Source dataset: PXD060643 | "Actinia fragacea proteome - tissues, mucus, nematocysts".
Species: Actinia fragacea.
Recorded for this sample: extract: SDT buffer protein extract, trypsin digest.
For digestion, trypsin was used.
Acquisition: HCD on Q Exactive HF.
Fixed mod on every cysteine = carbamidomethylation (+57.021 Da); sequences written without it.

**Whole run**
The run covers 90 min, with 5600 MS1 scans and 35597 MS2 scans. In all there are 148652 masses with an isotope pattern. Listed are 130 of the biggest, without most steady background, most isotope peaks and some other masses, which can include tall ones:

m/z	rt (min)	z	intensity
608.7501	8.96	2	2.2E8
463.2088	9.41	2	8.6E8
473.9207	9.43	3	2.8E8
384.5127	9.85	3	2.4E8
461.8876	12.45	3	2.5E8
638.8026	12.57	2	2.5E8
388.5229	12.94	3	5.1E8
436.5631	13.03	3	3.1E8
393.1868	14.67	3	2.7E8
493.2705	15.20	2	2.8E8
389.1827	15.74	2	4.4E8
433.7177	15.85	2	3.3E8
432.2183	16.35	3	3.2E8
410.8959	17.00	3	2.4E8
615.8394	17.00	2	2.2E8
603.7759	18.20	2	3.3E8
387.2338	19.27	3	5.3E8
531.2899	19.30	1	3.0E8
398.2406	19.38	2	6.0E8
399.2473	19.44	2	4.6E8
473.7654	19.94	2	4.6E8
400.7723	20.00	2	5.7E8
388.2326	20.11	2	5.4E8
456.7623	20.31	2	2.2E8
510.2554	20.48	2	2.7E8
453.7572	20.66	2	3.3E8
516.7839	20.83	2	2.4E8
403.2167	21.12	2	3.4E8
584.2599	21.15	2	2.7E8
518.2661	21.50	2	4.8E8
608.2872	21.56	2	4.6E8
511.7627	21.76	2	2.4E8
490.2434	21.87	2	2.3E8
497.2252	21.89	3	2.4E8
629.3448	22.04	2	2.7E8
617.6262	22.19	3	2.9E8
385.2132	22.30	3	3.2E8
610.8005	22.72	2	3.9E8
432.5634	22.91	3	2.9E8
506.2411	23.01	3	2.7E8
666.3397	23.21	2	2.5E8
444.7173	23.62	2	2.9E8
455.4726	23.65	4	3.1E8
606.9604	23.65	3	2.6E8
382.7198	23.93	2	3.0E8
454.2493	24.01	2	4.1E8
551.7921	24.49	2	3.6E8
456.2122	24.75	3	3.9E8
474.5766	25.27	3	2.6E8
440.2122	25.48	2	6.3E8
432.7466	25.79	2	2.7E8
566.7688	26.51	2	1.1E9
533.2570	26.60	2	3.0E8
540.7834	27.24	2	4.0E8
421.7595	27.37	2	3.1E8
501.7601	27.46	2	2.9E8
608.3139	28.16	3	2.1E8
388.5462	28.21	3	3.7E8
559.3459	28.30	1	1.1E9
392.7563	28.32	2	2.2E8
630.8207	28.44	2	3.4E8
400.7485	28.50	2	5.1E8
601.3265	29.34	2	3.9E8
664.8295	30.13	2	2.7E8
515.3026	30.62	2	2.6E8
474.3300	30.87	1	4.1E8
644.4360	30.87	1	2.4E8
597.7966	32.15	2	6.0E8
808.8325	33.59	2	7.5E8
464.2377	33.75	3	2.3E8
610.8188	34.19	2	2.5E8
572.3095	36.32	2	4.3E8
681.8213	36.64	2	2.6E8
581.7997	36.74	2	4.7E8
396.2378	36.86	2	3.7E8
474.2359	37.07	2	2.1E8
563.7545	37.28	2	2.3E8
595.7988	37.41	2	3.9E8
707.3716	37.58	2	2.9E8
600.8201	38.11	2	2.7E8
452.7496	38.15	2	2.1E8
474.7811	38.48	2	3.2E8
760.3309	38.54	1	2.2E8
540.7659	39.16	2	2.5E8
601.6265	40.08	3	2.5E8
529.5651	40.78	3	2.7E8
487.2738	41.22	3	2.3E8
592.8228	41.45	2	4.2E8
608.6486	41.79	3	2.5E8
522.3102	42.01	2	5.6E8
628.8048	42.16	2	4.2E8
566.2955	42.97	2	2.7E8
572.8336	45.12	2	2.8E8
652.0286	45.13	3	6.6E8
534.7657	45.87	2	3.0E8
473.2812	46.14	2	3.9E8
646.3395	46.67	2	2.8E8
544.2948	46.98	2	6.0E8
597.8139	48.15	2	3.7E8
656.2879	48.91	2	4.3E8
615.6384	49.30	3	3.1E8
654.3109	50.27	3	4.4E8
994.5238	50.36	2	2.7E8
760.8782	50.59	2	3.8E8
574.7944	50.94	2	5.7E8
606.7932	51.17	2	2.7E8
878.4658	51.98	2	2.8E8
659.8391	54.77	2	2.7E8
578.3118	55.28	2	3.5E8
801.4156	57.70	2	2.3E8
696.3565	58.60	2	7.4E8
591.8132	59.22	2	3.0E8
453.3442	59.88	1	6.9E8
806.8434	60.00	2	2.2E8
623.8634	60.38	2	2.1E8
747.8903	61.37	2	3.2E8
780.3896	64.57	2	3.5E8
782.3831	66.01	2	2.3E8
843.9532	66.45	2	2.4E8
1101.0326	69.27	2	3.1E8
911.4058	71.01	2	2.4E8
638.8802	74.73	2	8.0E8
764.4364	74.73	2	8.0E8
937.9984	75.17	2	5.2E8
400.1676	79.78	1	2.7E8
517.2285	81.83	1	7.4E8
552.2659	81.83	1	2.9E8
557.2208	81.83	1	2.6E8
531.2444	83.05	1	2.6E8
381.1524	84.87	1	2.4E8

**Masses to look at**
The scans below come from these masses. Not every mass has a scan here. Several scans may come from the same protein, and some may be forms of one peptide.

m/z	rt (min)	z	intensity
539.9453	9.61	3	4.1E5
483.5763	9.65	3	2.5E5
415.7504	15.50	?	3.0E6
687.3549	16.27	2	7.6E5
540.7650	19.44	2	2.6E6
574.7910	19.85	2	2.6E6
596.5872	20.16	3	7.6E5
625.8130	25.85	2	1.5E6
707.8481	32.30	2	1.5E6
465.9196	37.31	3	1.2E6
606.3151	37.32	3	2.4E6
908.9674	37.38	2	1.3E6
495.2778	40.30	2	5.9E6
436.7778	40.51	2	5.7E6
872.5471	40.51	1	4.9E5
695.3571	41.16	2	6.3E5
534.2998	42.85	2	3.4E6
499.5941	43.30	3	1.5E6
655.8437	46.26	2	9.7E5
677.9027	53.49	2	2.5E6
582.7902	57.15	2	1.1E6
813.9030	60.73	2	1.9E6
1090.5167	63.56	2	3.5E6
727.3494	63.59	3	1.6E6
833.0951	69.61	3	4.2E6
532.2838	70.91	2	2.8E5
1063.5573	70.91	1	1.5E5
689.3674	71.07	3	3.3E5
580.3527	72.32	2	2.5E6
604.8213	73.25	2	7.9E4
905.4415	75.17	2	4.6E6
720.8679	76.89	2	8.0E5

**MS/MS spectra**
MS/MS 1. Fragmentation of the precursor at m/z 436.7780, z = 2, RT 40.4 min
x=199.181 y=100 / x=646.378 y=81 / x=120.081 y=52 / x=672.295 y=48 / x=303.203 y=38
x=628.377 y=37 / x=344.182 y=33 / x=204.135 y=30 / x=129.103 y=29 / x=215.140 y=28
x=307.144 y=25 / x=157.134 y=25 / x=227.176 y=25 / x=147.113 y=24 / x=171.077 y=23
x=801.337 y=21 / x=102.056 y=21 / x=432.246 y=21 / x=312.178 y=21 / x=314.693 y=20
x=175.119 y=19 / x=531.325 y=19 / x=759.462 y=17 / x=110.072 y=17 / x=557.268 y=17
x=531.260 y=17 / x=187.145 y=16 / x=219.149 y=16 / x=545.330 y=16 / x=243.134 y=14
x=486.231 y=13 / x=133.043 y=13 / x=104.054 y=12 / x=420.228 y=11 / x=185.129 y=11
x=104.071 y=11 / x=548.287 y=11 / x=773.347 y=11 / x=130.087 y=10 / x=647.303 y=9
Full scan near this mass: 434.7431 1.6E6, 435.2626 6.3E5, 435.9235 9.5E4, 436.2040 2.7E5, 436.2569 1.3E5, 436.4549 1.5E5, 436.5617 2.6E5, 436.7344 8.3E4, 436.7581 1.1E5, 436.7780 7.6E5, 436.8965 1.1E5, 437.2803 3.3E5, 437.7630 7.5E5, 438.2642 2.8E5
Explained peaks:
147.113  y1 +K
204.135  y2 +G
303.203  y3 +V
432.246  y4 +E
545.330  y5 +L
646.378  y6 +T
759.462  y7 +L
227.176  b2 +LL
129.103  y1-H2O
130.087  y1-NH3
199.181  a2
187.145  int. LT-CO
215.140  int. LT
243.134  int. LE
344.182  int. TLE
102.056  E immonium
Rank 1: LLTLEVGK
Confidence in the match: near certain, 99%
Source protein: aldehyde dehydrogenase (NAD(+)) (LOC116299278, A0A6P8I715, Actinia tenebrosa)

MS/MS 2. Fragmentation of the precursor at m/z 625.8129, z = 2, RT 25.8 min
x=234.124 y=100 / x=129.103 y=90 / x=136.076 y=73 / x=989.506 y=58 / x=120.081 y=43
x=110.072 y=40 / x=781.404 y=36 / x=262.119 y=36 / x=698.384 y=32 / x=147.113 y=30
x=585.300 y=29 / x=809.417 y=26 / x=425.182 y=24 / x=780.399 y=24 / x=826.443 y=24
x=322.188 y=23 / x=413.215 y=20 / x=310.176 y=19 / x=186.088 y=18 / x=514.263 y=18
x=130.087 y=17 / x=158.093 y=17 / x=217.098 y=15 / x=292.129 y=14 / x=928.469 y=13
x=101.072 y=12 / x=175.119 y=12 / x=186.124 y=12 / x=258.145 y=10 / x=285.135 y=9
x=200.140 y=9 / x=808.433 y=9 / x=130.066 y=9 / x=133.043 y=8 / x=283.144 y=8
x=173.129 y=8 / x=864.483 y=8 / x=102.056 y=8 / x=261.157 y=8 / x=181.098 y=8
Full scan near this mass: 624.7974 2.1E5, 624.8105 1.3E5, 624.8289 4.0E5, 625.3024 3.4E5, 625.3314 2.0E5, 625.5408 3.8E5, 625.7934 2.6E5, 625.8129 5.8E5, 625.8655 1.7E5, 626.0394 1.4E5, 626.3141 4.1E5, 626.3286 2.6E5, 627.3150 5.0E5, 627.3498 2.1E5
Explained peaks:
147.113  y1 +K
413.215  y3 +HE
514.263  y4 +T
585.300  y5 +A
698.384  y6 +L
826.443  y7 +Q
989.506  y8 +Y
262.119  b2 +NF
425.182  b3 +Y
129.103  y1-H2O
130.087  y1-NH3
258.145  y2-H2O
808.433  y7-H2O
809.417  y7-NH3
234.124  a2
292.129  int. YQ
101.072  Q immonium
102.056  E immonium
110.072  H immonium
120.081  F immonium
136.076  Y immonium
Rank 1: NFYQLATHEK
Confidence in the match: near certain, 99%
Source protein: Peptidyl-prolyl cis-trans isomerase (LOC116286992, A0A6P8HAF1, Actinia tenebrosa)

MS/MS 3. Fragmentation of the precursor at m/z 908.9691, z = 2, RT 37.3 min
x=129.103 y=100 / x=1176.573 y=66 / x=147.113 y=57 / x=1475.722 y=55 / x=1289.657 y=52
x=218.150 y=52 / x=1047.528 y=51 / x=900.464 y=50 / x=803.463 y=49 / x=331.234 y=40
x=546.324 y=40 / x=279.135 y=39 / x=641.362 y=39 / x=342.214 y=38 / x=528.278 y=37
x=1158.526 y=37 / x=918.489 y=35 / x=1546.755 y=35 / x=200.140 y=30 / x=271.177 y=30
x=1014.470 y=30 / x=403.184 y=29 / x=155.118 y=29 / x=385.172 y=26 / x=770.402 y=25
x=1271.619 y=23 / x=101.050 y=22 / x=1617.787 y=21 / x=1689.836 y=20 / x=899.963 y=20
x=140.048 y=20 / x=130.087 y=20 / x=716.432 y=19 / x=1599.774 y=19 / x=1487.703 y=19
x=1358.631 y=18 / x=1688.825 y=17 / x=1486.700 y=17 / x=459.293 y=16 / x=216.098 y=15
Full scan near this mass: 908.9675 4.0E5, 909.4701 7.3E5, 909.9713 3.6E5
Explained peaks:
147.113  y1 +K
218.150  y2 +A
331.234  y3 +L
459.293  y4 +Q
546.324  y5 +S
716.432  y7 +GL
803.463  y8 +S
918.489  y9 +D
1047.528  y10 +E
1176.573  y11 +E
1289.657  y12 +L
1475.722  y14 +GE
1546.755  y15 +A
1617.787  y16 +A
1688.825  y17 +A
200.140  b2 +KA
271.177  b3 +A
342.214  b4 +A
528.278  b6 +GE
641.362  b7 +L
770.402  b8 +E
1014.470  b10 +ED
1158.526  b12 +SG
1271.619  b13 +L
1358.631  b14 +S
1486.700  b15 +Q
1599.774  b16 +L
129.103  y1-H2O
130.087  y1-NH3
899.963  prec-H2O²⁺
900.464  prec-NH3²⁺
216.098  int. SQ
1487.703  b15 iso1
1689.836  y17 iso1
Rank 1: KAAAGELEEDSGLSQLAK
Confidence in the match: near certain, 99%
Source protein: EF-hand domain-containing protein D2-like (LOC116296524, A0A6P8HVH6, Actinia tenebrosa)

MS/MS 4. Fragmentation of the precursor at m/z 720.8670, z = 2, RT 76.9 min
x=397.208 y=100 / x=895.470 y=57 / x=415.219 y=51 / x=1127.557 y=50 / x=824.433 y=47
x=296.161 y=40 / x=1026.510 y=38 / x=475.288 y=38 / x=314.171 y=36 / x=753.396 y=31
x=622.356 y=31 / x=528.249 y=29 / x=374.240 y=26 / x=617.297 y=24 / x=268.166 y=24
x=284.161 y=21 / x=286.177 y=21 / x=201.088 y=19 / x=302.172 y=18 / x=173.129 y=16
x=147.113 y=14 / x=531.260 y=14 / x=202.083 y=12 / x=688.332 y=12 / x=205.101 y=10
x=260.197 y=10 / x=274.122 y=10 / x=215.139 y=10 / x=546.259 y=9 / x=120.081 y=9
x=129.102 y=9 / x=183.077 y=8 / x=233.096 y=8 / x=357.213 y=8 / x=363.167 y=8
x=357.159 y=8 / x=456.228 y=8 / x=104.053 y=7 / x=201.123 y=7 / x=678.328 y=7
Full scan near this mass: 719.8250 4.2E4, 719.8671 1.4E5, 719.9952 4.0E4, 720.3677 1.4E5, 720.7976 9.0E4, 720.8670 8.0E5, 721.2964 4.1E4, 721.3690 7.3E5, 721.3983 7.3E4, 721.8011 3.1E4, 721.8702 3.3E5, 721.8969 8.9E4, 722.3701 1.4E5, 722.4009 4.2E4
Explained peaks:
147.113  y1 +K
260.197  y2 +L
374.240  y3 +N
475.288  y4 +T
622.356  y5 +F
753.396  y6 +M
824.433  y7 +A
895.470  y8 +A
1026.510  y9 +M
1127.557  y10 +T
201.088  b2 +(ac)-AS
314.171  b3 +I
415.219  b4 +T
546.259  b5 +M
617.297  b6 +A
688.332  b7 +A
129.102  y1-H2O
357.213  y3-NH3
183.077  b2-H2O
296.161  b3-H2O
397.208  b4-H2O
528.249  b5-H2O
286.177  a3
173.129  int. SI-CO
201.123  int. SI
205.101  int. TM-CO
215.139  int. IT
233.096  int. TM
274.122  int. MAA
284.161  int. SIT-H2O
302.172  int. SIT
363.167  int. FTN
104.053  M immonium
120.081  F immonium
Rank 1: (ac)-ASITMAAMFTNLK
Confidence in the match: near certain, 99%
Source protein: Calcium homeostasis modulator protein 5-like (LOC116301461, A0A6P8IIN2, Actinia tenebrosa)

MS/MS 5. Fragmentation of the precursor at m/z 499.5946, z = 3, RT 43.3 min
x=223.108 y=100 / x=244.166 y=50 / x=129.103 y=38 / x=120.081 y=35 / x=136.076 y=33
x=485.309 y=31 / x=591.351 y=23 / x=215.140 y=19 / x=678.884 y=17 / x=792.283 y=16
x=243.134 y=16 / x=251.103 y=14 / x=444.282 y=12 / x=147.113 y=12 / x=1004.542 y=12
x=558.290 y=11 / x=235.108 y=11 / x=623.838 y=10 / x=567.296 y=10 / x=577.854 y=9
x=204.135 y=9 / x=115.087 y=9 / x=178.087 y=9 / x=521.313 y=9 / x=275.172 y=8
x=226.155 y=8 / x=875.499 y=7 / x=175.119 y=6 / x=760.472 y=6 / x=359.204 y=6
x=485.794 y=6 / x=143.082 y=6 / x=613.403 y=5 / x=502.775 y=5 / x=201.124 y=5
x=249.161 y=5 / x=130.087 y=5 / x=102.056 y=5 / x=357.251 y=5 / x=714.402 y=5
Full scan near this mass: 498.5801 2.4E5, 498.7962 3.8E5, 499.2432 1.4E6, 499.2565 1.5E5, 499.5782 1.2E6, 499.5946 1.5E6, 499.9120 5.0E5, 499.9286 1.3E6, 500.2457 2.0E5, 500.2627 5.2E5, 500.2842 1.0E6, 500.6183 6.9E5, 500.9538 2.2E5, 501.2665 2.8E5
Explained peaks:
147.113  y1 +K
204.135  y2 +G
275.172  y3 +A
485.309  y5 +PL
613.403  y6 +K
760.472  y7 +F
875.499  y8 +D
1004.542  y9 +E
502.775  y9²⁺
567.296  y10²⁺ +E
623.838  y11²⁺ +L
251.103  b2 +SY
129.103  y1-H2O
130.087  y1-NH3
558.290  y10-H2O²⁺
223.108  a2
215.140  int. LE-CO
226.155  int. KP
243.134  int. LE
102.056  E immonium
120.081  F immonium
136.076  Y immonium
Rank 1: SYLEEDFKPLAGK
Confidence in the match: near certain, 99%
Source protein: ornithine carbamoyltransferase (LOC116304249, A0A6P8ISF1, Actinia tenebrosa)

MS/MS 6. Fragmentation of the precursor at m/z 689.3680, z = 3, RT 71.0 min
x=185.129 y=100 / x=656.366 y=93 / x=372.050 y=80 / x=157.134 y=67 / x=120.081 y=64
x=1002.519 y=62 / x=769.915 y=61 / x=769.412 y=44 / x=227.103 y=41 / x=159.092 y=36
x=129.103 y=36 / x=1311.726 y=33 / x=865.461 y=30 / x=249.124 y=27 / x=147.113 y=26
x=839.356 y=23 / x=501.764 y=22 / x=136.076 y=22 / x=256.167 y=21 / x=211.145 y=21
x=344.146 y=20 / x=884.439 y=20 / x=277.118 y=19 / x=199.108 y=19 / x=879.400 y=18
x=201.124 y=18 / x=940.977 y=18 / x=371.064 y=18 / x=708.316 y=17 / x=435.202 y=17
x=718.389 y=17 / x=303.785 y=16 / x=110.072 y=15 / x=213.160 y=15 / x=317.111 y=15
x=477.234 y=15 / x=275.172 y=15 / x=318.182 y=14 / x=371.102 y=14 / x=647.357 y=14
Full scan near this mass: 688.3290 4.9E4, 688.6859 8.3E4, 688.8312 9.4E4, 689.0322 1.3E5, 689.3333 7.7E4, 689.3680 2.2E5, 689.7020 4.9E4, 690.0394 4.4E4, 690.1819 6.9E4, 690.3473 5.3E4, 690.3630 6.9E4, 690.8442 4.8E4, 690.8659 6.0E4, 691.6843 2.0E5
Explained peaks:
147.113  y1 +K
275.172  y3 +GA
435.202  y4 +C
647.357  y6 +LV
718.389  y7 +A
865.461  y8 +F
1002.519  y9 +H
501.764  y9²⁺
1311.726  y12 +PLV
656.366  y12²⁺
769.412  y14²⁺ +PE
884.439  y16²⁺ +DD
940.977  y17²⁺ +L
185.129  b2 +IA
129.103  y1-H2O
201.124  y2-NH3
157.134  a2
199.108  int. PE-CO
211.145  int. PL
213.160  int. LV
227.103  int. PE
344.146  int. LDD
110.072  H immonium
120.081  F immonium
769.915  y14²⁺ iso1
Rank 1: IALDDPEPLVHFALVCGAK picked at isotope +1
Confidence in the match: near certain, 99%
Source protein: Uncharacterized protein LOC116287451 (LOC116287451, A0A6P8H310, Actinia tenebrosa)

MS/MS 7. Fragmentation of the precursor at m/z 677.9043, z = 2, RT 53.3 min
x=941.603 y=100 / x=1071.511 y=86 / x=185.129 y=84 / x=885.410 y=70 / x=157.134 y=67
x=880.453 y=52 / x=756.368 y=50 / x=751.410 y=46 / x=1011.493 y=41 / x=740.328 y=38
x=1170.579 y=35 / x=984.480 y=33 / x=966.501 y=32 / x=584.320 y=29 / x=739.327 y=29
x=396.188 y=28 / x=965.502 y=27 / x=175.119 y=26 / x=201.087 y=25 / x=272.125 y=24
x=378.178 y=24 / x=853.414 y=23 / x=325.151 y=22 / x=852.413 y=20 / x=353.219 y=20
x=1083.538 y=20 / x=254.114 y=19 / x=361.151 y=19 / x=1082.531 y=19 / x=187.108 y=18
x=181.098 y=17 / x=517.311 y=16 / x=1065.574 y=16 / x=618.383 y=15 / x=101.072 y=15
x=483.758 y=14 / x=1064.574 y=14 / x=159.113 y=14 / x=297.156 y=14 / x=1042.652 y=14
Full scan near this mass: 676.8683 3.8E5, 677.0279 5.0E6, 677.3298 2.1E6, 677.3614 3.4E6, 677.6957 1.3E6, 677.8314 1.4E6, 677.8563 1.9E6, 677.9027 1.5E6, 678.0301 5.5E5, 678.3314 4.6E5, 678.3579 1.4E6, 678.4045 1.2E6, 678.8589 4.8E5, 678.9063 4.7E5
Explained peaks:
618.383  y6
941.603  y9 +PLI
1042.652  y10 +T
396.188  b5-H2O
Rank 1: GGPTTPLISIAVTK
Confidence in the match: toss-up, 60%
Source protein: aldehyde dehydrogenase (NAD(+)) (LOC116299278, A0A6P8I715, Actinia tenebrosa), if the peptide is right

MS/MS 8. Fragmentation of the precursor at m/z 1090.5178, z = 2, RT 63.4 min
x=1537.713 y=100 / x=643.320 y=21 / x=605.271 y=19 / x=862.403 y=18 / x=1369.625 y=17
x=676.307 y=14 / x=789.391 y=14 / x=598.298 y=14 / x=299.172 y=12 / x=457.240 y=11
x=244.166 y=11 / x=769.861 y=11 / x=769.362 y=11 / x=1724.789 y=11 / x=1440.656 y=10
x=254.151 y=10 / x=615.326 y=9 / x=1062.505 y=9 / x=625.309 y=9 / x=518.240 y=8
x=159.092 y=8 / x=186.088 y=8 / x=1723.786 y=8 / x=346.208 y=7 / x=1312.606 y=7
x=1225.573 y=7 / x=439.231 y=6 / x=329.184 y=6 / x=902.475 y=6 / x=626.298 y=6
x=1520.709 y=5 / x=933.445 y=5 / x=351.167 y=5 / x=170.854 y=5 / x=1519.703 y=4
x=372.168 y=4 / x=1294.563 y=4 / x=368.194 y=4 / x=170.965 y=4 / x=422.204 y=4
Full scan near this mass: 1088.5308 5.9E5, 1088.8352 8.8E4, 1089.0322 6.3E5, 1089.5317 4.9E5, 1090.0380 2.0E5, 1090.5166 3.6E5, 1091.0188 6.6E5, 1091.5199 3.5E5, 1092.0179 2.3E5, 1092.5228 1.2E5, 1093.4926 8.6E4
Explained peaks:
244.166  y2 +PK
518.240  y5 +GGC
605.271  y6 +S
676.307  y7 +A
789.391  y8 +L
902.475  y9 +I
1062.505  y10 +C
1225.573  y11 +Y
1312.606  y12 +S
1369.625  y13 +G
1440.656  y14 +A
1537.713  y15 +P
769.362  y15²⁺
1723.786  y16 +W
862.403  y16²⁺
329.184  b4
457.240  b5 +Q
643.320  b6 +W
1519.703  y15-H2O
254.151  b3-H2O
439.231  b5-H2O
625.309  b6-H2O
626.298  b6-NH3
615.326  a6
186.088  int. GQ
299.172  int. LGQ
372.168  int. GQW
159.092  W immonium
769.861  y15²⁺ iso1
1520.709  y15-H2O iso1
1724.789  y16 iso1
Rank 1: ASLGQWPAGSYCILASGGCPK
Confidence in the match: near certain, 99%
Source protein: Uncharacterized protein LOC116288220 isoform X1 (LOC116288220, A0A6P8H5V5, Actinia tenebrosa)

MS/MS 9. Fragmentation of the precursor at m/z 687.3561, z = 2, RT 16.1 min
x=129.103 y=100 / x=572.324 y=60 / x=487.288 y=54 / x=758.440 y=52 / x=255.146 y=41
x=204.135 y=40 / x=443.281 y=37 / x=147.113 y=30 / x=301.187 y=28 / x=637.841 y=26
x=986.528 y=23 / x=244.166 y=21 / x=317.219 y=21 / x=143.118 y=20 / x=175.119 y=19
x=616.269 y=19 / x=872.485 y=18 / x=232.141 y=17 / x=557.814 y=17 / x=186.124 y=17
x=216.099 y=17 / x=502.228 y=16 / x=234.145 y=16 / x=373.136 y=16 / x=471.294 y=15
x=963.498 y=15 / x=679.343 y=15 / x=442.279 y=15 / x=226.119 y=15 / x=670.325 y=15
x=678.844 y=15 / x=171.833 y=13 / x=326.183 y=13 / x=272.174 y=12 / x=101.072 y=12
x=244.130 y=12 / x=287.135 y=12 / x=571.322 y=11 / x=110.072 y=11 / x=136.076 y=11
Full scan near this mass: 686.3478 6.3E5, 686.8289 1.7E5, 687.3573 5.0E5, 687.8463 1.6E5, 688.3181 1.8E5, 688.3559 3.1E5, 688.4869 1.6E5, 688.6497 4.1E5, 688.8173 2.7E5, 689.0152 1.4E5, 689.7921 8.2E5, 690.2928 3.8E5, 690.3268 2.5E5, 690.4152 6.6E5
Explained peaks:
147.113  y1 +K
204.135  y2 +G
317.219  y3 +L
758.440  y8
872.485  y9 +N
986.528  y10 +N
557.814  y11²⁺ +K
502.228  b5
616.269  b6 +N
129.103  y1-H2O
186.124  y2-H2O
678.844  prec-NH3²⁺
679.343  prec-NH3²⁺ iso1
Rank 1: SGDKNNPSGSLLGK
Confidence in the match: near certain, 99%
Source protein: Protein diaphanous homolog 2-like isoform X2 (LOC116294643, A0A6P8HSG3, Actinia tenebrosa)

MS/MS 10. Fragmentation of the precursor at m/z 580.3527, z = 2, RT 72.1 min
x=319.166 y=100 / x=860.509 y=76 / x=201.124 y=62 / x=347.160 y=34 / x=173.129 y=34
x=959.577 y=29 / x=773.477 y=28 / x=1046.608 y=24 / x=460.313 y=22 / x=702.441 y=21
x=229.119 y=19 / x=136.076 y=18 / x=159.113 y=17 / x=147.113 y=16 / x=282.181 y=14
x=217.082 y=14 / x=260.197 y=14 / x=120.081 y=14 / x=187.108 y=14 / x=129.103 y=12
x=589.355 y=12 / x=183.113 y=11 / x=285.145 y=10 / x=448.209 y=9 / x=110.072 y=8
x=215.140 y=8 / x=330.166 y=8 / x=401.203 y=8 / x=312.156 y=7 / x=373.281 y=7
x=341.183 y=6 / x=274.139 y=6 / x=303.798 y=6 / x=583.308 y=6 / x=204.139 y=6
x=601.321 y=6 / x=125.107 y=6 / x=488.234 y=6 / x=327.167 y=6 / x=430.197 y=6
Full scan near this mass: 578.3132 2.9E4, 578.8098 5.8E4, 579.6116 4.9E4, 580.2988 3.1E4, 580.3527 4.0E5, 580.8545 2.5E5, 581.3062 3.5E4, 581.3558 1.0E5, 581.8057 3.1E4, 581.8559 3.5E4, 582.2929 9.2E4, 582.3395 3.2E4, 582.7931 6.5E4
Explained peaks:
147.113  y1 +K
260.197  y2 +L
373.281  y3 +L
460.313  y4 +S
589.355  y5 +E
702.441  y6 +L
773.477  y7 +A
860.509  y8 +S
959.577  y9 +V
1046.608  y10 +S
201.124  b2 +LS
129.103  y1-H2O
183.113  b2-H2O
282.181  b3-H2O
173.129  a2
159.113  int. SV-CO
187.108  int. SV
217.082  int. ES
274.139  int. SVS
312.156  int. LES-H2O
330.166  int. LES
401.203  int. SALE
Rank 1: LSVSALESLLK
Confidence in the match: near certain, 99%
Source protein: Protein diaphanous homolog 2-like isoform X2 (LOC116294643, A0A6P8HSG3, Actinia tenebrosa)

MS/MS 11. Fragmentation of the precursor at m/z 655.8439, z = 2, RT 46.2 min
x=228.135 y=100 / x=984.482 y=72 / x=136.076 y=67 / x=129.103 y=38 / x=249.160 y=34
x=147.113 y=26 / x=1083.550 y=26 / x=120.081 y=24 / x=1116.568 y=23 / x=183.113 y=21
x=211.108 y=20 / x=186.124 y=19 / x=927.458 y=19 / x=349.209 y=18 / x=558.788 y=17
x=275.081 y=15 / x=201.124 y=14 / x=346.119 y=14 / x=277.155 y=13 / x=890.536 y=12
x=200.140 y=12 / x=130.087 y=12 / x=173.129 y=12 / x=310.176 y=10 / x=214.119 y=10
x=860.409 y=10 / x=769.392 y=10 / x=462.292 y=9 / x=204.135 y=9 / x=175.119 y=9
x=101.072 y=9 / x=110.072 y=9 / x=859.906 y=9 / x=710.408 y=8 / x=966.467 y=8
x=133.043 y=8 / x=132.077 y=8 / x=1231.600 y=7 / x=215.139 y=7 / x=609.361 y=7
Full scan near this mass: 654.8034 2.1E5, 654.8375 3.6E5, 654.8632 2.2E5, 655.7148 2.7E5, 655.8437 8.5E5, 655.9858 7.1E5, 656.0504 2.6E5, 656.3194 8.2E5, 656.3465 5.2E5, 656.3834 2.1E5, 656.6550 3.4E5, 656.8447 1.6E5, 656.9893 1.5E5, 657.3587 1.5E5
Explained peaks:
147.113  y1 +K
349.209  y3 +TT
462.292  y4 +L
609.361  y5 +F
769.392  y6 +C
927.458  y8 +GT
984.482  y9 +G
1083.550  y10 +V
228.135  b2 +LN
129.103  y1-H2O
130.087  y1-NH3
966.467  y9-H2O
211.108  b2-NH3
310.176  b3-NH3
200.140  a2
186.124  int. NV-CO
214.119  int. NV
215.139  int. LT
120.081  F immonium
133.043  C(cam) immonium
Rank 1: LNVGGTCFLTTK
Confidence in the match: near certain, 99%
Source protein: BTB/POZ domain-containing protein KCTD5-like isoform X1 (LOC116295037, A0A6P8I137, Actinia tenebrosa)

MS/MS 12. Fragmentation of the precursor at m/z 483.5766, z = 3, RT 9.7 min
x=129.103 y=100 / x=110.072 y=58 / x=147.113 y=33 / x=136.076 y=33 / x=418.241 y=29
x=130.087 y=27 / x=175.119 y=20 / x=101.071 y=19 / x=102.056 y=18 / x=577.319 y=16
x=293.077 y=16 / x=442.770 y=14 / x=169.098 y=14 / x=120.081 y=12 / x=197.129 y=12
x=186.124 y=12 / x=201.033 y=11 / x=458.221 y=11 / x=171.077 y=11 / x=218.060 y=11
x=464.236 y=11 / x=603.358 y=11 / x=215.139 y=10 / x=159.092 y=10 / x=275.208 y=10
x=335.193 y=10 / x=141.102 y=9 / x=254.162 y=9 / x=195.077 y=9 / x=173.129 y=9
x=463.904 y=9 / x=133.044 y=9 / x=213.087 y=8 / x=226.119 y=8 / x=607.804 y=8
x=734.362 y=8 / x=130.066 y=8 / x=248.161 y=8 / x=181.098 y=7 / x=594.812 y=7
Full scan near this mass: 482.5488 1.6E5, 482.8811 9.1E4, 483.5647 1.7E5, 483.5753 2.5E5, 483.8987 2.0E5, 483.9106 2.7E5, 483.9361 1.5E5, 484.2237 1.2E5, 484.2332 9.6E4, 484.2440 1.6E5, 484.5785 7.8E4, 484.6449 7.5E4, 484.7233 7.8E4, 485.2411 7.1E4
Explained peaks:
147.113  y1 +K
248.161  y2 +T
335.193  y3 +S
464.236  y4 +E
577.319  y5 +L
129.103  y1-H2O
130.087  y1-NH3
195.077  b2-NH3
102.056  E immonium
110.072  H immonium
Rank 1: NPDAHHTVLESTK
Confidence in the match: very likely, 90%
Source protein: receptor protein-tyrosine kinase (LOC116300137, A0A6P8IBQ2, Actinia tenebrosa)

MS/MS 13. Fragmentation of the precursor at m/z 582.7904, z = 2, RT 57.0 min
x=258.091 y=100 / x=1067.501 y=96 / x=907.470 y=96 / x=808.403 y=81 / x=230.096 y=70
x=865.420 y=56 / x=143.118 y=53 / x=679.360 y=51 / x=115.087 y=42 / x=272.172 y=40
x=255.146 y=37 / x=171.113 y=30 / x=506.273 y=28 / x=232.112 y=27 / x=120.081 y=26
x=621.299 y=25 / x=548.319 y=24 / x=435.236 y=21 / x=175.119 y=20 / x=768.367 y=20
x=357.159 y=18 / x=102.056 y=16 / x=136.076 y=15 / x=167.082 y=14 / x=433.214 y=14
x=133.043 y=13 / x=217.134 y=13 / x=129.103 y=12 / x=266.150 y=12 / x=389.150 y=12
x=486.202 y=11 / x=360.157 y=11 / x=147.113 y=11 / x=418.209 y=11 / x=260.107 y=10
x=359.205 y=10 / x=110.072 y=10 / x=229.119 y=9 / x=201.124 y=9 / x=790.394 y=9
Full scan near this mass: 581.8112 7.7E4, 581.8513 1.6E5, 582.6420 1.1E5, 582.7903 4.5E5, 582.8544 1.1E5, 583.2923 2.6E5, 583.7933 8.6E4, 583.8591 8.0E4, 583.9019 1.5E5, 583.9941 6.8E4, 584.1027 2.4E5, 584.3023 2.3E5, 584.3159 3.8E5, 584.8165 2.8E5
Explained peaks:
175.119  y1 +R
272.172  y2 +P
359.205  y3 +S
506.273  y4 +F
621.299  y5 +D
768.367  y6 +F
865.420  y7 +P
433.214  y7²⁺
171.113  b2 +GL
255.146  y2-NH3
143.118  a2
360.157  int. PFD
102.056  E immonium
120.081  F immonium
Rank 1: GLEPFDFSPR
Confidence in the match: near certain, 99%
Source protein: UPF0587 protein v1g245604-like (LOC116302787, A0A6P8INC1, Actinia tenebrosa)

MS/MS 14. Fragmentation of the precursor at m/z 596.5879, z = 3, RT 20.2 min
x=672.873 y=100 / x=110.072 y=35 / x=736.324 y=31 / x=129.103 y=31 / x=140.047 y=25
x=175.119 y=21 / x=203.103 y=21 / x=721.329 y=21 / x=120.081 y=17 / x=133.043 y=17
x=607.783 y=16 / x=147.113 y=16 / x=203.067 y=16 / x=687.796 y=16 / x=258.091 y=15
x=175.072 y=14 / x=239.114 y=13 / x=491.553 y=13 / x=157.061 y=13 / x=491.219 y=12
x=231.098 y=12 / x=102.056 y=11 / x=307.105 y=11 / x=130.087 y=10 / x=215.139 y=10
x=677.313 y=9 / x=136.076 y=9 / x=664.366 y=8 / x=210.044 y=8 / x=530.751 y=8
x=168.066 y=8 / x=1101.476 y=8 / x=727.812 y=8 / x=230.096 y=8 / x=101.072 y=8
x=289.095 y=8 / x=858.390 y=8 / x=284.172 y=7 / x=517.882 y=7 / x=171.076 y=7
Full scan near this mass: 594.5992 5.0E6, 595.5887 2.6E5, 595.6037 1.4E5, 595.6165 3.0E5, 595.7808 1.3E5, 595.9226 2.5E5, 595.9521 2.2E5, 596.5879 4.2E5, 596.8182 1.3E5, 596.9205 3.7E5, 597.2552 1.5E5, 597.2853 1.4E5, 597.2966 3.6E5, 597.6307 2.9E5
Explained peaks:
175.119  y1 +R
721.329  y6
858.390  y7 +H
1101.476  y9 +EN
607.783  y10²⁺ +L
687.796  y11²⁺ +C
736.324  y12²⁺ +P
491.219  y12³⁺
203.067  b2 +SD
727.812  y12-NH3²⁺
175.072  a2
102.056  E immonium
110.072  H immonium
133.043  C(cam) immonium
491.553  y12³⁺ iso1
Rank 1: SDNPCLENHGECSLR
Confidence in the match: near certain, 99%
Source protein: Stabilin-2-like (LOC116305391, A0A6P8IVM5, Actinia tenebrosa)

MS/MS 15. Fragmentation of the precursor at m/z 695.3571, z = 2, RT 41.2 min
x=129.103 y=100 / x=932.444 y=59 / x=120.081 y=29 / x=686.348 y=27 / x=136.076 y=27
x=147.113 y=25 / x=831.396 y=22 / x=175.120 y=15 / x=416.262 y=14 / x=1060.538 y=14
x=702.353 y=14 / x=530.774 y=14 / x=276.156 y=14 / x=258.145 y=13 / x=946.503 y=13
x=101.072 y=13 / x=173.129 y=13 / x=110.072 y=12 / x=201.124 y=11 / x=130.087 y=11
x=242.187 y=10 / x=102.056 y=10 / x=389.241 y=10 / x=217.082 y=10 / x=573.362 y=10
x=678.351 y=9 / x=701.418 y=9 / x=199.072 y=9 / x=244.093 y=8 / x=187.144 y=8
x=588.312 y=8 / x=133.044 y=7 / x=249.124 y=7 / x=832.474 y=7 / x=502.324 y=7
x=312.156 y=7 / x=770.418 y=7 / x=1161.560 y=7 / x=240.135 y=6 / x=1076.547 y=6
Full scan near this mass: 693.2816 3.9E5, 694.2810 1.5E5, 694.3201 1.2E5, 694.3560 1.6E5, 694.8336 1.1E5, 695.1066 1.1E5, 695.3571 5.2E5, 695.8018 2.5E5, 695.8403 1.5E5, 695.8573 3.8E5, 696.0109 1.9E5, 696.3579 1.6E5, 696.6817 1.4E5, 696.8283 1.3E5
Explained peaks:
147.113  y1 +K
276.156  y2 +E
389.241  y3 +I
502.324  y4 +L
573.362  y5 +A
701.418  y6 +Q
946.503  y8 +NM
201.124  b2 +LS
129.103  y1-H2O
130.087  y1-NH3
258.145  y2-H2O
173.129  a2
686.348  prec-H2O²⁺
101.072  Q immonium
102.056  E immonium
Rank 1: LSNENMQALIEK
Confidence in the match: very likely, 95%
Source protein: Calcium and integrin-binding family member 2-like (LOC116287295, A0A6P8HBE9, Actinia tenebrosa)

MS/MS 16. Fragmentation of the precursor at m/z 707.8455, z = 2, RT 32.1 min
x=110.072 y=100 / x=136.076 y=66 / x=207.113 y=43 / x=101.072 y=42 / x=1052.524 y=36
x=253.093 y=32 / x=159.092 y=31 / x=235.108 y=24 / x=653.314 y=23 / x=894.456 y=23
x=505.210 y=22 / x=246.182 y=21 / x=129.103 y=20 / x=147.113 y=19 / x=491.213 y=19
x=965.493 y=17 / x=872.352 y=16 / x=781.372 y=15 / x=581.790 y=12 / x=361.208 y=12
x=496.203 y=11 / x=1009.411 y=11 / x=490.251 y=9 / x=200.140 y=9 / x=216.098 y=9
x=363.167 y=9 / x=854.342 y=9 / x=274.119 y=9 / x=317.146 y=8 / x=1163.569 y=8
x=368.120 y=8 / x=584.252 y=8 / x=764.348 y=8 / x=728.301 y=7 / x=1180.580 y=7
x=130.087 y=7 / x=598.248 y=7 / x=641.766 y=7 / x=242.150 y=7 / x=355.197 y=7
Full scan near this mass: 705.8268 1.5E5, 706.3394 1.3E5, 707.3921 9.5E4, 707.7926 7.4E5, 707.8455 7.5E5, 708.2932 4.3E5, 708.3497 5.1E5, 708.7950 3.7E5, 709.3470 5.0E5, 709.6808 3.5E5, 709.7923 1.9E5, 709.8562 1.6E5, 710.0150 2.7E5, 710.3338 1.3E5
Explained peaks:
147.113  y1 +K
246.182  y2 +V
361.208  y3 +D
490.251  y4 +E
653.314  y5 +Y
781.372  y6 +Q
894.456  y7 +L
965.493  y8 +A
1052.524  y9 +S
1180.580  y10 +Q
235.108  b2 +YA
363.167  b3 +Q
129.103  y1-H2O
130.087  y1-NH3
764.348  y6-NH3
581.790  y10-H2O²⁺
207.113  a2
216.098  int. QS
242.150  int. LQ
101.072  Q immonium
136.076  Y immonium
Rank 1: YAQSALQYEDVK
Confidence in the match: near certain, 99%
Source protein: Vacuolar protein sorting-associated protein VTA1 homolog (LOC116304256, A0A6P8IUH1, Actinia tenebrosa)

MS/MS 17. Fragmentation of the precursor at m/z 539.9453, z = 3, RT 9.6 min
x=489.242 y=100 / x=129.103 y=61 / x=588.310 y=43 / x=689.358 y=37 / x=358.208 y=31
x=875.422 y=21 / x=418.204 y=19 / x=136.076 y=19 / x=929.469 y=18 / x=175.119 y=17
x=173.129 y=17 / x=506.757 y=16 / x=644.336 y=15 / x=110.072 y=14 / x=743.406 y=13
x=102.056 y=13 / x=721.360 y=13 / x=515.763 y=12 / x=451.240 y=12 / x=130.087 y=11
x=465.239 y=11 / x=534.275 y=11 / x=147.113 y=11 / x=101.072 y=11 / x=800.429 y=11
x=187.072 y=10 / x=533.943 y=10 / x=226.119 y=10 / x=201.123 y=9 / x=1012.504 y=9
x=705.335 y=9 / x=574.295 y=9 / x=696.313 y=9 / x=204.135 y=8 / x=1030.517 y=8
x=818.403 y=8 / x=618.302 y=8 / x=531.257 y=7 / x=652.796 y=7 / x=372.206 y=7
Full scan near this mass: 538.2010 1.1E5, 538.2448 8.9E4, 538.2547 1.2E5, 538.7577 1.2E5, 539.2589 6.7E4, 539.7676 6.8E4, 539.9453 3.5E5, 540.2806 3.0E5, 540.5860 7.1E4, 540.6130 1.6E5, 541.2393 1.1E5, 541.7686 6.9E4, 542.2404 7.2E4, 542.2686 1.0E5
Explained peaks:
147.113  y1 +K
644.336  y5
743.406  y6 +V
372.206  y6²⁺
800.429  y7 +G
451.240  y8²⁺ +T
818.403  b8
875.422  b9 +G
129.103  y1-H2O
130.087  y1-NH3
533.943  prec-H2O³⁺
534.275  prec-NH3³⁺
102.056  E immonium
Rank 1: TATALCVTGVRPEDK
Confidence in the match: toss-up, 40%

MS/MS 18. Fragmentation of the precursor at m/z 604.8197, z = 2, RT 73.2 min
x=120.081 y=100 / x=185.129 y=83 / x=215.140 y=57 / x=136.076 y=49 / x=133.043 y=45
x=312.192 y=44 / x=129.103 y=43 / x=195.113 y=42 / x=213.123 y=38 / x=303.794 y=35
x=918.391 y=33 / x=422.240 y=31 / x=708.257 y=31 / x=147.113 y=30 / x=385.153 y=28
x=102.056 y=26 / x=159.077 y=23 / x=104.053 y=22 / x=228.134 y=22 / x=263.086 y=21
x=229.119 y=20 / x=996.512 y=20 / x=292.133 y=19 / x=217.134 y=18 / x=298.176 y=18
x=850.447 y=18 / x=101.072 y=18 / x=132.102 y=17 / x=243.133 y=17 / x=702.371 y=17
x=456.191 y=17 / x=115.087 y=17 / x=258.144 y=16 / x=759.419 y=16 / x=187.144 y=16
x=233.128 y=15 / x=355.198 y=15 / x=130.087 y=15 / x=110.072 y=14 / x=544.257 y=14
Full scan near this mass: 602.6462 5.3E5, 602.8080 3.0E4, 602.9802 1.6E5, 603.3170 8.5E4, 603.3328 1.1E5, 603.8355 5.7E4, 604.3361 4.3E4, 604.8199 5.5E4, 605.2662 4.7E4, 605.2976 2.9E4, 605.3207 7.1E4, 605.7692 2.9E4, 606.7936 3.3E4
Explained peaks: no assignments
Rank 1: unknown

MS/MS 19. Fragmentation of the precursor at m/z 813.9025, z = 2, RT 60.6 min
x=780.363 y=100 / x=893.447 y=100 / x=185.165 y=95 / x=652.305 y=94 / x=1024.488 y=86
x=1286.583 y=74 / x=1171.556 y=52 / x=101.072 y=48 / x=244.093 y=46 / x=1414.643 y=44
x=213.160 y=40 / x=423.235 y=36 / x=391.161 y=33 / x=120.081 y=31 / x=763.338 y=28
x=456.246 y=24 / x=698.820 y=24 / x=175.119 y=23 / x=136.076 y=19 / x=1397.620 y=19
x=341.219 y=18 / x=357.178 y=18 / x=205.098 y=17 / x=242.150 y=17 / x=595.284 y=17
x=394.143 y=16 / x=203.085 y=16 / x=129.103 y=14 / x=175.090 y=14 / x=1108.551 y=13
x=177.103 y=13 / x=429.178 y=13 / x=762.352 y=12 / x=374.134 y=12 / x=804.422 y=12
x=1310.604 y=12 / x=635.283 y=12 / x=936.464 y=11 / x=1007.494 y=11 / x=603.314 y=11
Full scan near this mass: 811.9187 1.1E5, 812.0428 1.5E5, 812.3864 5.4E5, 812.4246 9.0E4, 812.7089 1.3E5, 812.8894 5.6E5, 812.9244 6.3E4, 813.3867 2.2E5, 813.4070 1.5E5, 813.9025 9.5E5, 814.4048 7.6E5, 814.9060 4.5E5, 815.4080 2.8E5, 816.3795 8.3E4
Explained peaks:
175.119  y1 +R
423.235  y3 +FT
595.284  y5 +GD
652.305  y6 +G
780.363  y7 +Q
893.447  y8 +I
1024.488  y9 +M
1171.556  y10 +F
1286.583  y11 +D
1414.643  y12 +Q
213.160  b2 +VI
341.219  b3 +Q
456.246  b4 +D
603.314  b5 +F
635.283  y6-NH3
762.352  y7-H2O
763.338  y7-NH3
1397.620  y12-NH3
698.820  y12-H2O²⁺
185.165  a2
242.150  int. IQ
244.093  int. QD
357.178  int. IQD
391.161  int. QDF
394.143  int. DFM
101.072  Q immonium
120.081  F immonium
Rank 1: VIQDFMIQGGDFTR
Confidence in the match: near certain, 99%
Source protein: Peptidyl-prolyl cis-trans isomerase (LOC116286992, A0A6P8HAF1, Actinia tenebrosa)

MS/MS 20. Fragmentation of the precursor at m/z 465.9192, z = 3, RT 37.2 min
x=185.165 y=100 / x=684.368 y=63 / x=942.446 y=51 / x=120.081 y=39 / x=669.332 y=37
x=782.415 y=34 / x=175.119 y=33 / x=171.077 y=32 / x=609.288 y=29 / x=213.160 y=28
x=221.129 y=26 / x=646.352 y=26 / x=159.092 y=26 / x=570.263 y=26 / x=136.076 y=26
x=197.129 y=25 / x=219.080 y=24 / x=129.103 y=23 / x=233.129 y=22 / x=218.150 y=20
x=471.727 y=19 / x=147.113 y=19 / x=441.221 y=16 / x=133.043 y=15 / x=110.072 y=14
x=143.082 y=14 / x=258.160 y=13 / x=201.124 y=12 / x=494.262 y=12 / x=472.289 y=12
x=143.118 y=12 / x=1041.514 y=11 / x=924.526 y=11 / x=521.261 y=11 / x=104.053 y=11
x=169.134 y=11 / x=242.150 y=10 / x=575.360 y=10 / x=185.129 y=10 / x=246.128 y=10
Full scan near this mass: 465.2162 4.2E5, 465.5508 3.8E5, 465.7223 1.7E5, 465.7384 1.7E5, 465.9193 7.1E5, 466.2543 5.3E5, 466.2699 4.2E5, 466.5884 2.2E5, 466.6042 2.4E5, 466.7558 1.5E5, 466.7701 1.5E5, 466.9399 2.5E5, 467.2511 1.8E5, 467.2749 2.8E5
Explained peaks:
175.119  y1 +R
441.221  y3 +HE
570.263  y4 +E
669.332  y5 +V
782.415  y6 +L
942.446  y7 +C
471.727  y7²⁺
1041.514  y8 +V
521.261  y8²⁺
213.160  b2 +VI
185.165  a2
143.082  int. AA
185.129  int. IA
242.150  int. AAV
110.072  H immonium
133.043  C(cam) immonium
Rank 1: VIAAVCLVEHER
Confidence in the match: near certain, 99%
Source protein: Protein diaphanous homolog 2-like isoform X2 (LOC116294643, A0A6P8HSG3, Actinia tenebrosa)

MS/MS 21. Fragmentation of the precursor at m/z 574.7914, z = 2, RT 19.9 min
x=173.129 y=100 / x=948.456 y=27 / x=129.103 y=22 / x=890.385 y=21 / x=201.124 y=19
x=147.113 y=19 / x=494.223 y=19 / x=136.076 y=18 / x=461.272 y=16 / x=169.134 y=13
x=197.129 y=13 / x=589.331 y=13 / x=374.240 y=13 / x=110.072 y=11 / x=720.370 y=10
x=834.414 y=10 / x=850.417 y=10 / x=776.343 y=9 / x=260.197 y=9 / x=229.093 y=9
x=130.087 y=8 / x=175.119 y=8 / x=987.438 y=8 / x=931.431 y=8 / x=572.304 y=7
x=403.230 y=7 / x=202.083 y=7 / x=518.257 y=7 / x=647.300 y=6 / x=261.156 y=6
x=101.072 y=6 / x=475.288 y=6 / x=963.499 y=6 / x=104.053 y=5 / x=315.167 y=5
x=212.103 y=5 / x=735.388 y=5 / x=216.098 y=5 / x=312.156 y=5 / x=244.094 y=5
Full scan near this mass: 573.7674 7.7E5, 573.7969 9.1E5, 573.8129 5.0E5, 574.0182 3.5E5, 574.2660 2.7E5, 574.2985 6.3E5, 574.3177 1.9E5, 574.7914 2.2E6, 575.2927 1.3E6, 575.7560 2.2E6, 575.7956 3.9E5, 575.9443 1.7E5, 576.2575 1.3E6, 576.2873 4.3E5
Explained peaks:
147.113  y1 +K
260.197  y2 +L
374.240  y3 +N
461.272  y4 +S
589.331  y5 +Q
720.370  y6 +M
834.414  y7 +N
948.456  y8 +N
201.124  b2 +SI
315.167  b3 +N
129.103  y1-H2O
130.087  y1-NH3
572.304  y5-NH3
931.431  y8-NH3
173.129  a2
202.083  int. SN
216.098  int. QS
229.093  int. NN
101.072  Q immonium
104.053  M immonium
Rank 1: SINNMQSNLK
Confidence in the match: near certain, 99%
Source protein: Protein diaphanous homolog 2-like isoform X2 (LOC116294643, A0A6P8HSG3, Actinia tenebrosa)
Likely co-fragmented peptide: YPNEEDVER (2+), giving y1 175.119, y3 403.230, y4 518.257, y5 647.300, y6 776.343, y7 890.385, y8 987.438

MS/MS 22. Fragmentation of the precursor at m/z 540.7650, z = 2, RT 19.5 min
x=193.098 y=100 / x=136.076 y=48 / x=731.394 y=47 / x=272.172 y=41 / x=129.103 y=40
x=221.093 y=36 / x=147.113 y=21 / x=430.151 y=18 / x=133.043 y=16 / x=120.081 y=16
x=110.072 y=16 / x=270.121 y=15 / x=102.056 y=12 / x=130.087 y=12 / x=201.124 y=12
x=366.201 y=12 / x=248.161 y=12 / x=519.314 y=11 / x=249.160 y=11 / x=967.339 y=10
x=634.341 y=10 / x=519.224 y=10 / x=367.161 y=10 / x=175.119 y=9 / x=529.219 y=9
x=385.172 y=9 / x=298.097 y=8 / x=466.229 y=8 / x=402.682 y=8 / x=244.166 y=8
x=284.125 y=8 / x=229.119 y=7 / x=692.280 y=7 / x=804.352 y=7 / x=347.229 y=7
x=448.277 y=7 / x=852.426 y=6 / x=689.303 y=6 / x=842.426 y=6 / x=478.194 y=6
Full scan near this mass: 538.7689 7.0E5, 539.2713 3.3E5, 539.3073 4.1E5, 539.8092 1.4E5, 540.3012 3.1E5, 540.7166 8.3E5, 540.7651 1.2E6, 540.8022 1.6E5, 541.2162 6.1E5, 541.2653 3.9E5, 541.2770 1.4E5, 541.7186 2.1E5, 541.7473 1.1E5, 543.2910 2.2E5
Explained peaks:
147.113  y1 +K
248.161  y2 +T
347.229  y3 +V
448.277  y4 +T
519.314  y5 +A
634.341  y6 +D
731.394  y7 +P
366.201  y7²⁺
221.093  b2 +GY
129.103  y1-H2O
130.087  y1-NH3
842.426  y8-H2O
193.098  a2
201.124  int. TV
284.125  int. PDA
385.172  int. PDAT
102.056  E immonium
136.076  Y immonium
Rank 1: GYEPDATVTK
Confidence in the match: near certain, 99%
Source protein: ornithine carbamoyltransferase (LOC116304249, A0A6P8ISF1, Actinia tenebrosa)

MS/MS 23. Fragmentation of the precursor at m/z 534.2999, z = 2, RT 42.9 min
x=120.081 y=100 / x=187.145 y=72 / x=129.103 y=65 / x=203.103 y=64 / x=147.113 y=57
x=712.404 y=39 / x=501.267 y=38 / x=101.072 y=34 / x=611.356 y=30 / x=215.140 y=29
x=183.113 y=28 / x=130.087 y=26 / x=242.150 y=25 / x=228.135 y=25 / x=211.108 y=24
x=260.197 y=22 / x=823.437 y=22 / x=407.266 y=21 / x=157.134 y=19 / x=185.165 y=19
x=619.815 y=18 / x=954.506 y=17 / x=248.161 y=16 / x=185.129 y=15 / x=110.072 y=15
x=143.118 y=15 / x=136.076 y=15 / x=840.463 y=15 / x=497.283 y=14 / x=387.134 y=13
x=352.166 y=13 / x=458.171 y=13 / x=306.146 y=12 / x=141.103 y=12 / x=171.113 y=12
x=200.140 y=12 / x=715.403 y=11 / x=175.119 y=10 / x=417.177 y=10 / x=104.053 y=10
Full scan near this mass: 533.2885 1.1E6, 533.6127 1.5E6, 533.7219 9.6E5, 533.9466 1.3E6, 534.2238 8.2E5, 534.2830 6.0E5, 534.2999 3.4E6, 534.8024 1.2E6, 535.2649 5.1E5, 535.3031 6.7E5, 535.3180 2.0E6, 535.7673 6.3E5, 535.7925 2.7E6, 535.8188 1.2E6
Explained peaks:
147.113  y1 +K
260.197  y2 +I
407.266  y3 +F
611.356  y5 +GF
712.404  y6 +T
840.463  y7 +Q
954.506  y8 +N
228.135  b2 +LN
129.103  y1-H2O
130.087  y1-NH3
823.437  y7-NH3
211.108  b2-NH3
200.140  a2
306.146  int. TGF
352.166  int. GFF
101.072  Q immonium
120.081  F immonium
Rank 1: LNQTGFFIK
Confidence in the match: near certain, 99%
Source protein: Cytochrome c oxidase subunit 2 (COX2, A0A5J6CZD4, Actinia tenebrosa)

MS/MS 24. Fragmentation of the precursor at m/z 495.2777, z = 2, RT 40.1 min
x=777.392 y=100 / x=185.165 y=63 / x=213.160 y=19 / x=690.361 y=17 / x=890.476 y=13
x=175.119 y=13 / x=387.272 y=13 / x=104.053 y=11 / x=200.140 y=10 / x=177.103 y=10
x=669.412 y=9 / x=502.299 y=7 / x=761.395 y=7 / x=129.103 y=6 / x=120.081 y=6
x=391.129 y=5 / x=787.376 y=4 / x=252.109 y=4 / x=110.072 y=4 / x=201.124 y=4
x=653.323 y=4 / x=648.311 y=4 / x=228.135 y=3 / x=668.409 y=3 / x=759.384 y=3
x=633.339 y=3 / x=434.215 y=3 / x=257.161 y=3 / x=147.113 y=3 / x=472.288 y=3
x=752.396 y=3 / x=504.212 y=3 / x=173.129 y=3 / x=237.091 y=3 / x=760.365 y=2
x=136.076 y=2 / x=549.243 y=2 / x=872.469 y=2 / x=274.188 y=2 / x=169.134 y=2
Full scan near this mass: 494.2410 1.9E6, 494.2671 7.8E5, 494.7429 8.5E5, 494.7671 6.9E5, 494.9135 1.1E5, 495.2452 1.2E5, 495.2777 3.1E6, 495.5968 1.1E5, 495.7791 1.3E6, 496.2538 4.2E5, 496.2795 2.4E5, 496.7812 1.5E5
Explained peaks: no assignments
Rank 1: none found

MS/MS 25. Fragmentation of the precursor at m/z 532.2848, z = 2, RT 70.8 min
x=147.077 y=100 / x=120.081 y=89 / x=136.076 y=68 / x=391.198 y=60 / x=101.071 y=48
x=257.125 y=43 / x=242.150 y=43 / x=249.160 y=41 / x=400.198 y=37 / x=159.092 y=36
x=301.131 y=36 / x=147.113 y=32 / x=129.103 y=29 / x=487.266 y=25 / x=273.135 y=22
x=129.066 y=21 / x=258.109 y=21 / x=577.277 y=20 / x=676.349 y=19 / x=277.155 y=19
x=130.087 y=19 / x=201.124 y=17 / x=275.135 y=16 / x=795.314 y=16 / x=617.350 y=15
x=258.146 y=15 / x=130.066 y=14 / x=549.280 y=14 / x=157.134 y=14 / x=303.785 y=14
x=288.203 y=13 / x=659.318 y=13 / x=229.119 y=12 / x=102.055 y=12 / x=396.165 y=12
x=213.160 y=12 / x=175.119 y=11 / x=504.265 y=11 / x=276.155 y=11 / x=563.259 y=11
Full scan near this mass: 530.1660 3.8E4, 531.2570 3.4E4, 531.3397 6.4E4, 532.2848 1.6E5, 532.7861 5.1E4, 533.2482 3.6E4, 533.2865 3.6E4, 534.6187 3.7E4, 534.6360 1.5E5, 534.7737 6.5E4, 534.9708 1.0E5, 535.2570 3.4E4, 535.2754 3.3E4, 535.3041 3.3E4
Explained peaks:
147.077  y2 +GA
275.135  y3 +Q
277.155  b2 +YI
391.198  b3 +N
577.277  b4 +W
676.349  b5 +V
129.066  y2-H2O
257.125  y3-H2O
258.109  y3-NH3
659.318  b5-NH3
249.160  a2
549.280  a4
400.198  int. NWV
101.071  Q immonium
136.076  Y immonium
159.092  W immonium
Rank 1: YINWVLQGA
Confidence in the match: near certain, 99%
Source protein: Cytochrome c oxidase subunit 2 (COX2, A0A5J6CZD4, Actinia tenebrosa)

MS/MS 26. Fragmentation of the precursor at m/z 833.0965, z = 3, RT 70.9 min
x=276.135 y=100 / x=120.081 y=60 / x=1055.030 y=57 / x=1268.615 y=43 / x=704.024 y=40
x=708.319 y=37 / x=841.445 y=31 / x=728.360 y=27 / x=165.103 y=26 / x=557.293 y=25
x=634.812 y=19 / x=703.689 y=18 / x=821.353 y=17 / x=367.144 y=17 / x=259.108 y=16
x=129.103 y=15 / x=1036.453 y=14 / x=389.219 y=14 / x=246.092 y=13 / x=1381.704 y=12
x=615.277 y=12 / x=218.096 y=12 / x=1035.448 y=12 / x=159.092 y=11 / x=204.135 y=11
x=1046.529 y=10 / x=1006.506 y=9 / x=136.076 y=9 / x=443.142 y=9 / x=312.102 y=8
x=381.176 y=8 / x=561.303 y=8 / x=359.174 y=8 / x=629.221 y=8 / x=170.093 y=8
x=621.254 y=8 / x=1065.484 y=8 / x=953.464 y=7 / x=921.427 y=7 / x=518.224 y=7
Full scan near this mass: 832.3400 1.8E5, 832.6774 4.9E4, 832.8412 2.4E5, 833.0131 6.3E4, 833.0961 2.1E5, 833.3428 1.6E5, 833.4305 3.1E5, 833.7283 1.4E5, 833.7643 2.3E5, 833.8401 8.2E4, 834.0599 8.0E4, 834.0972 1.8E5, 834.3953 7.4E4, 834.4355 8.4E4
Explained peaks: no assignments
Rank 1: unknown

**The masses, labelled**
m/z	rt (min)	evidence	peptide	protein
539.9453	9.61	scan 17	TATALCVTGVRPEDK (only a guess)	-
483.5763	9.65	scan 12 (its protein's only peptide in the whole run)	NPDAHHTVLESTK	receptor protein-tyrosine kinase (A0A6P8IBQ2) (rests on one peptide)
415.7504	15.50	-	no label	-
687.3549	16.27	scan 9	SGDKNNPSGSLLGK	Protein diaphanous homolog 2-like isoform X2 (A0A6P8HSG3)
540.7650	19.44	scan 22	GYEPDATVTK	ornithine carbamoyltransferase (A0A6P8ISF1)
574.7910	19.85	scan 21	SINNMQSNLK	Protein diaphanous homolog 2-like isoform X2 (A0A6P8HSG3)
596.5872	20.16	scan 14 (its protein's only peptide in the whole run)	SDNPCLENHGECSLR	Stabilin-2-like (A0A6P8IVM5) (rests on one peptide)
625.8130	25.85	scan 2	NFYQLATHEK	Peptidyl-prolyl cis-trans isomerase (A0A6P8HAF1)
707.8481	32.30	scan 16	YAQSALQYEDVK	Vacuolar protein sorting-associated protein VTA1 homolog (A0A6P8IUH1)
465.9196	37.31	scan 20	VIAAVCLVEHER	Protein diaphanous homolog 2-like isoform X2 (A0A6P8HSG3)
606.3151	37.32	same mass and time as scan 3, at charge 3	KAAAGELEEDSGLSQLAK	EF-hand domain-containing protein D2-like (A0A6P8HVH6)
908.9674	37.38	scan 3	KAAAGELEEDSGLSQLAK	EF-hand domain-containing protein D2-like (A0A6P8HVH6)
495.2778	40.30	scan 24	no label	-
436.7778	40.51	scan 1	LLTLEVGK	aldehyde dehydrogenase (NAD(+)) (A0A6P8I715)
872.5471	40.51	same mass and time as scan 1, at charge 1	LLTLEVGK	aldehyde dehydrogenase (NAD(+)) (A0A6P8I715)
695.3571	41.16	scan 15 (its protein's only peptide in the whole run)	LSNENMQALIEK	Calcium and integrin-binding family member 2-like (A0A6P8HBE9) (rests on one peptide)
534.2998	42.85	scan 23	LNQTGFFIK	COX2
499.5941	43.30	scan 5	SYLEEDFKPLAGK	ornithine carbamoyltransferase (A0A6P8ISF1)
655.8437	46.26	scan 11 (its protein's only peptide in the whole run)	LNVGGTCFLTTK	BTB/POZ domain-containing protein KCTD5-like isoform X1 (A0A6P8I137) (rests on one peptide)
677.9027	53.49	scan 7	GGPTTPLISIAVTK (uncertain)	aldehyde dehydrogenase (NAD(+)) (A0A6P8I715), if the peptide is right
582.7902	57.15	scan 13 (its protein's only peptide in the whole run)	GLEPFDFSPR	UPF0587 protein v1g245604-like (A0A6P8INC1) (rests on one peptide)
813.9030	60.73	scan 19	VIQDFMIQGGDFTR	Peptidyl-prolyl cis-trans isomerase (A0A6P8HAF1)
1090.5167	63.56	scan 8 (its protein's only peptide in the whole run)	ASLGQWPAGSYCILASGGCPK	Uncharacterized protein LOC116288220 isoform X1 (A0A6P8H5V5) (rests on one peptide)
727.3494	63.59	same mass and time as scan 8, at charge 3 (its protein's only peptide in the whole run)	ASLGQWPAGSYCILASGGCPK	Uncharacterized protein LOC116288220 isoform X1 (A0A6P8H5V5) (rests on one peptide)
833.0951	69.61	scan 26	no label	-
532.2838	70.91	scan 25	YINWVLQGA	COX2
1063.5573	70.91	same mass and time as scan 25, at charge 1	YINWVLQGA	COX2
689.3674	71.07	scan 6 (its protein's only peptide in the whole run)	IALDDPEPLVHFALVCGAK picked at isotope +1	Uncharacterized protein LOC116287451 (A0A6P8H310) (rests on one peptide)
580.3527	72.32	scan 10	LSVSALESLLK	Protein diaphanous homolog 2-like isoform X2 (A0A6P8HSG3)
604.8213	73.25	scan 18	no label	-
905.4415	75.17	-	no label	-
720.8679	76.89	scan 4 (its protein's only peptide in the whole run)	(ac)-ASITMAAMFTNLK	Calcium homeostasis modulator protein 5-like (A0A6P8IIN2) (rests on one peptide)

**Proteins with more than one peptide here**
- Scans 2 and 19: 2 peptides of Peptidyl-prolyl cis-trans isomerase (LOC116286992, A0A6P8HAF1, Actinia tenebrosa). These scans cover residues 58-67 and 79-92 of its 204 residues.
- Scans 5 and 22: 2 peptides of ornithine carbamoyltransferase (LOC116304249, A0A6P8ISF1, Actinia tenebrosa). These scans cover residues 83-95 and 237-246 of its 369 residues.
- Scans 9, 10, 20 and 21: 4 peptides of Protein diaphanous homolog 2-like isoform X2 (LOC116294643, A0A6P8HSG3, Actinia tenebrosa). These scans cover residues 5-18, 242-253, 727-737 and 899-908 of its 1139 residues.
- Scans 23 and 25: 2 peptides of Cytochrome c oxidase subunit 2 (COX2, A0A5J6CZD4, Actinia tenebrosa). These scans cover residues 198-206 and 238-246 of its 246 residues.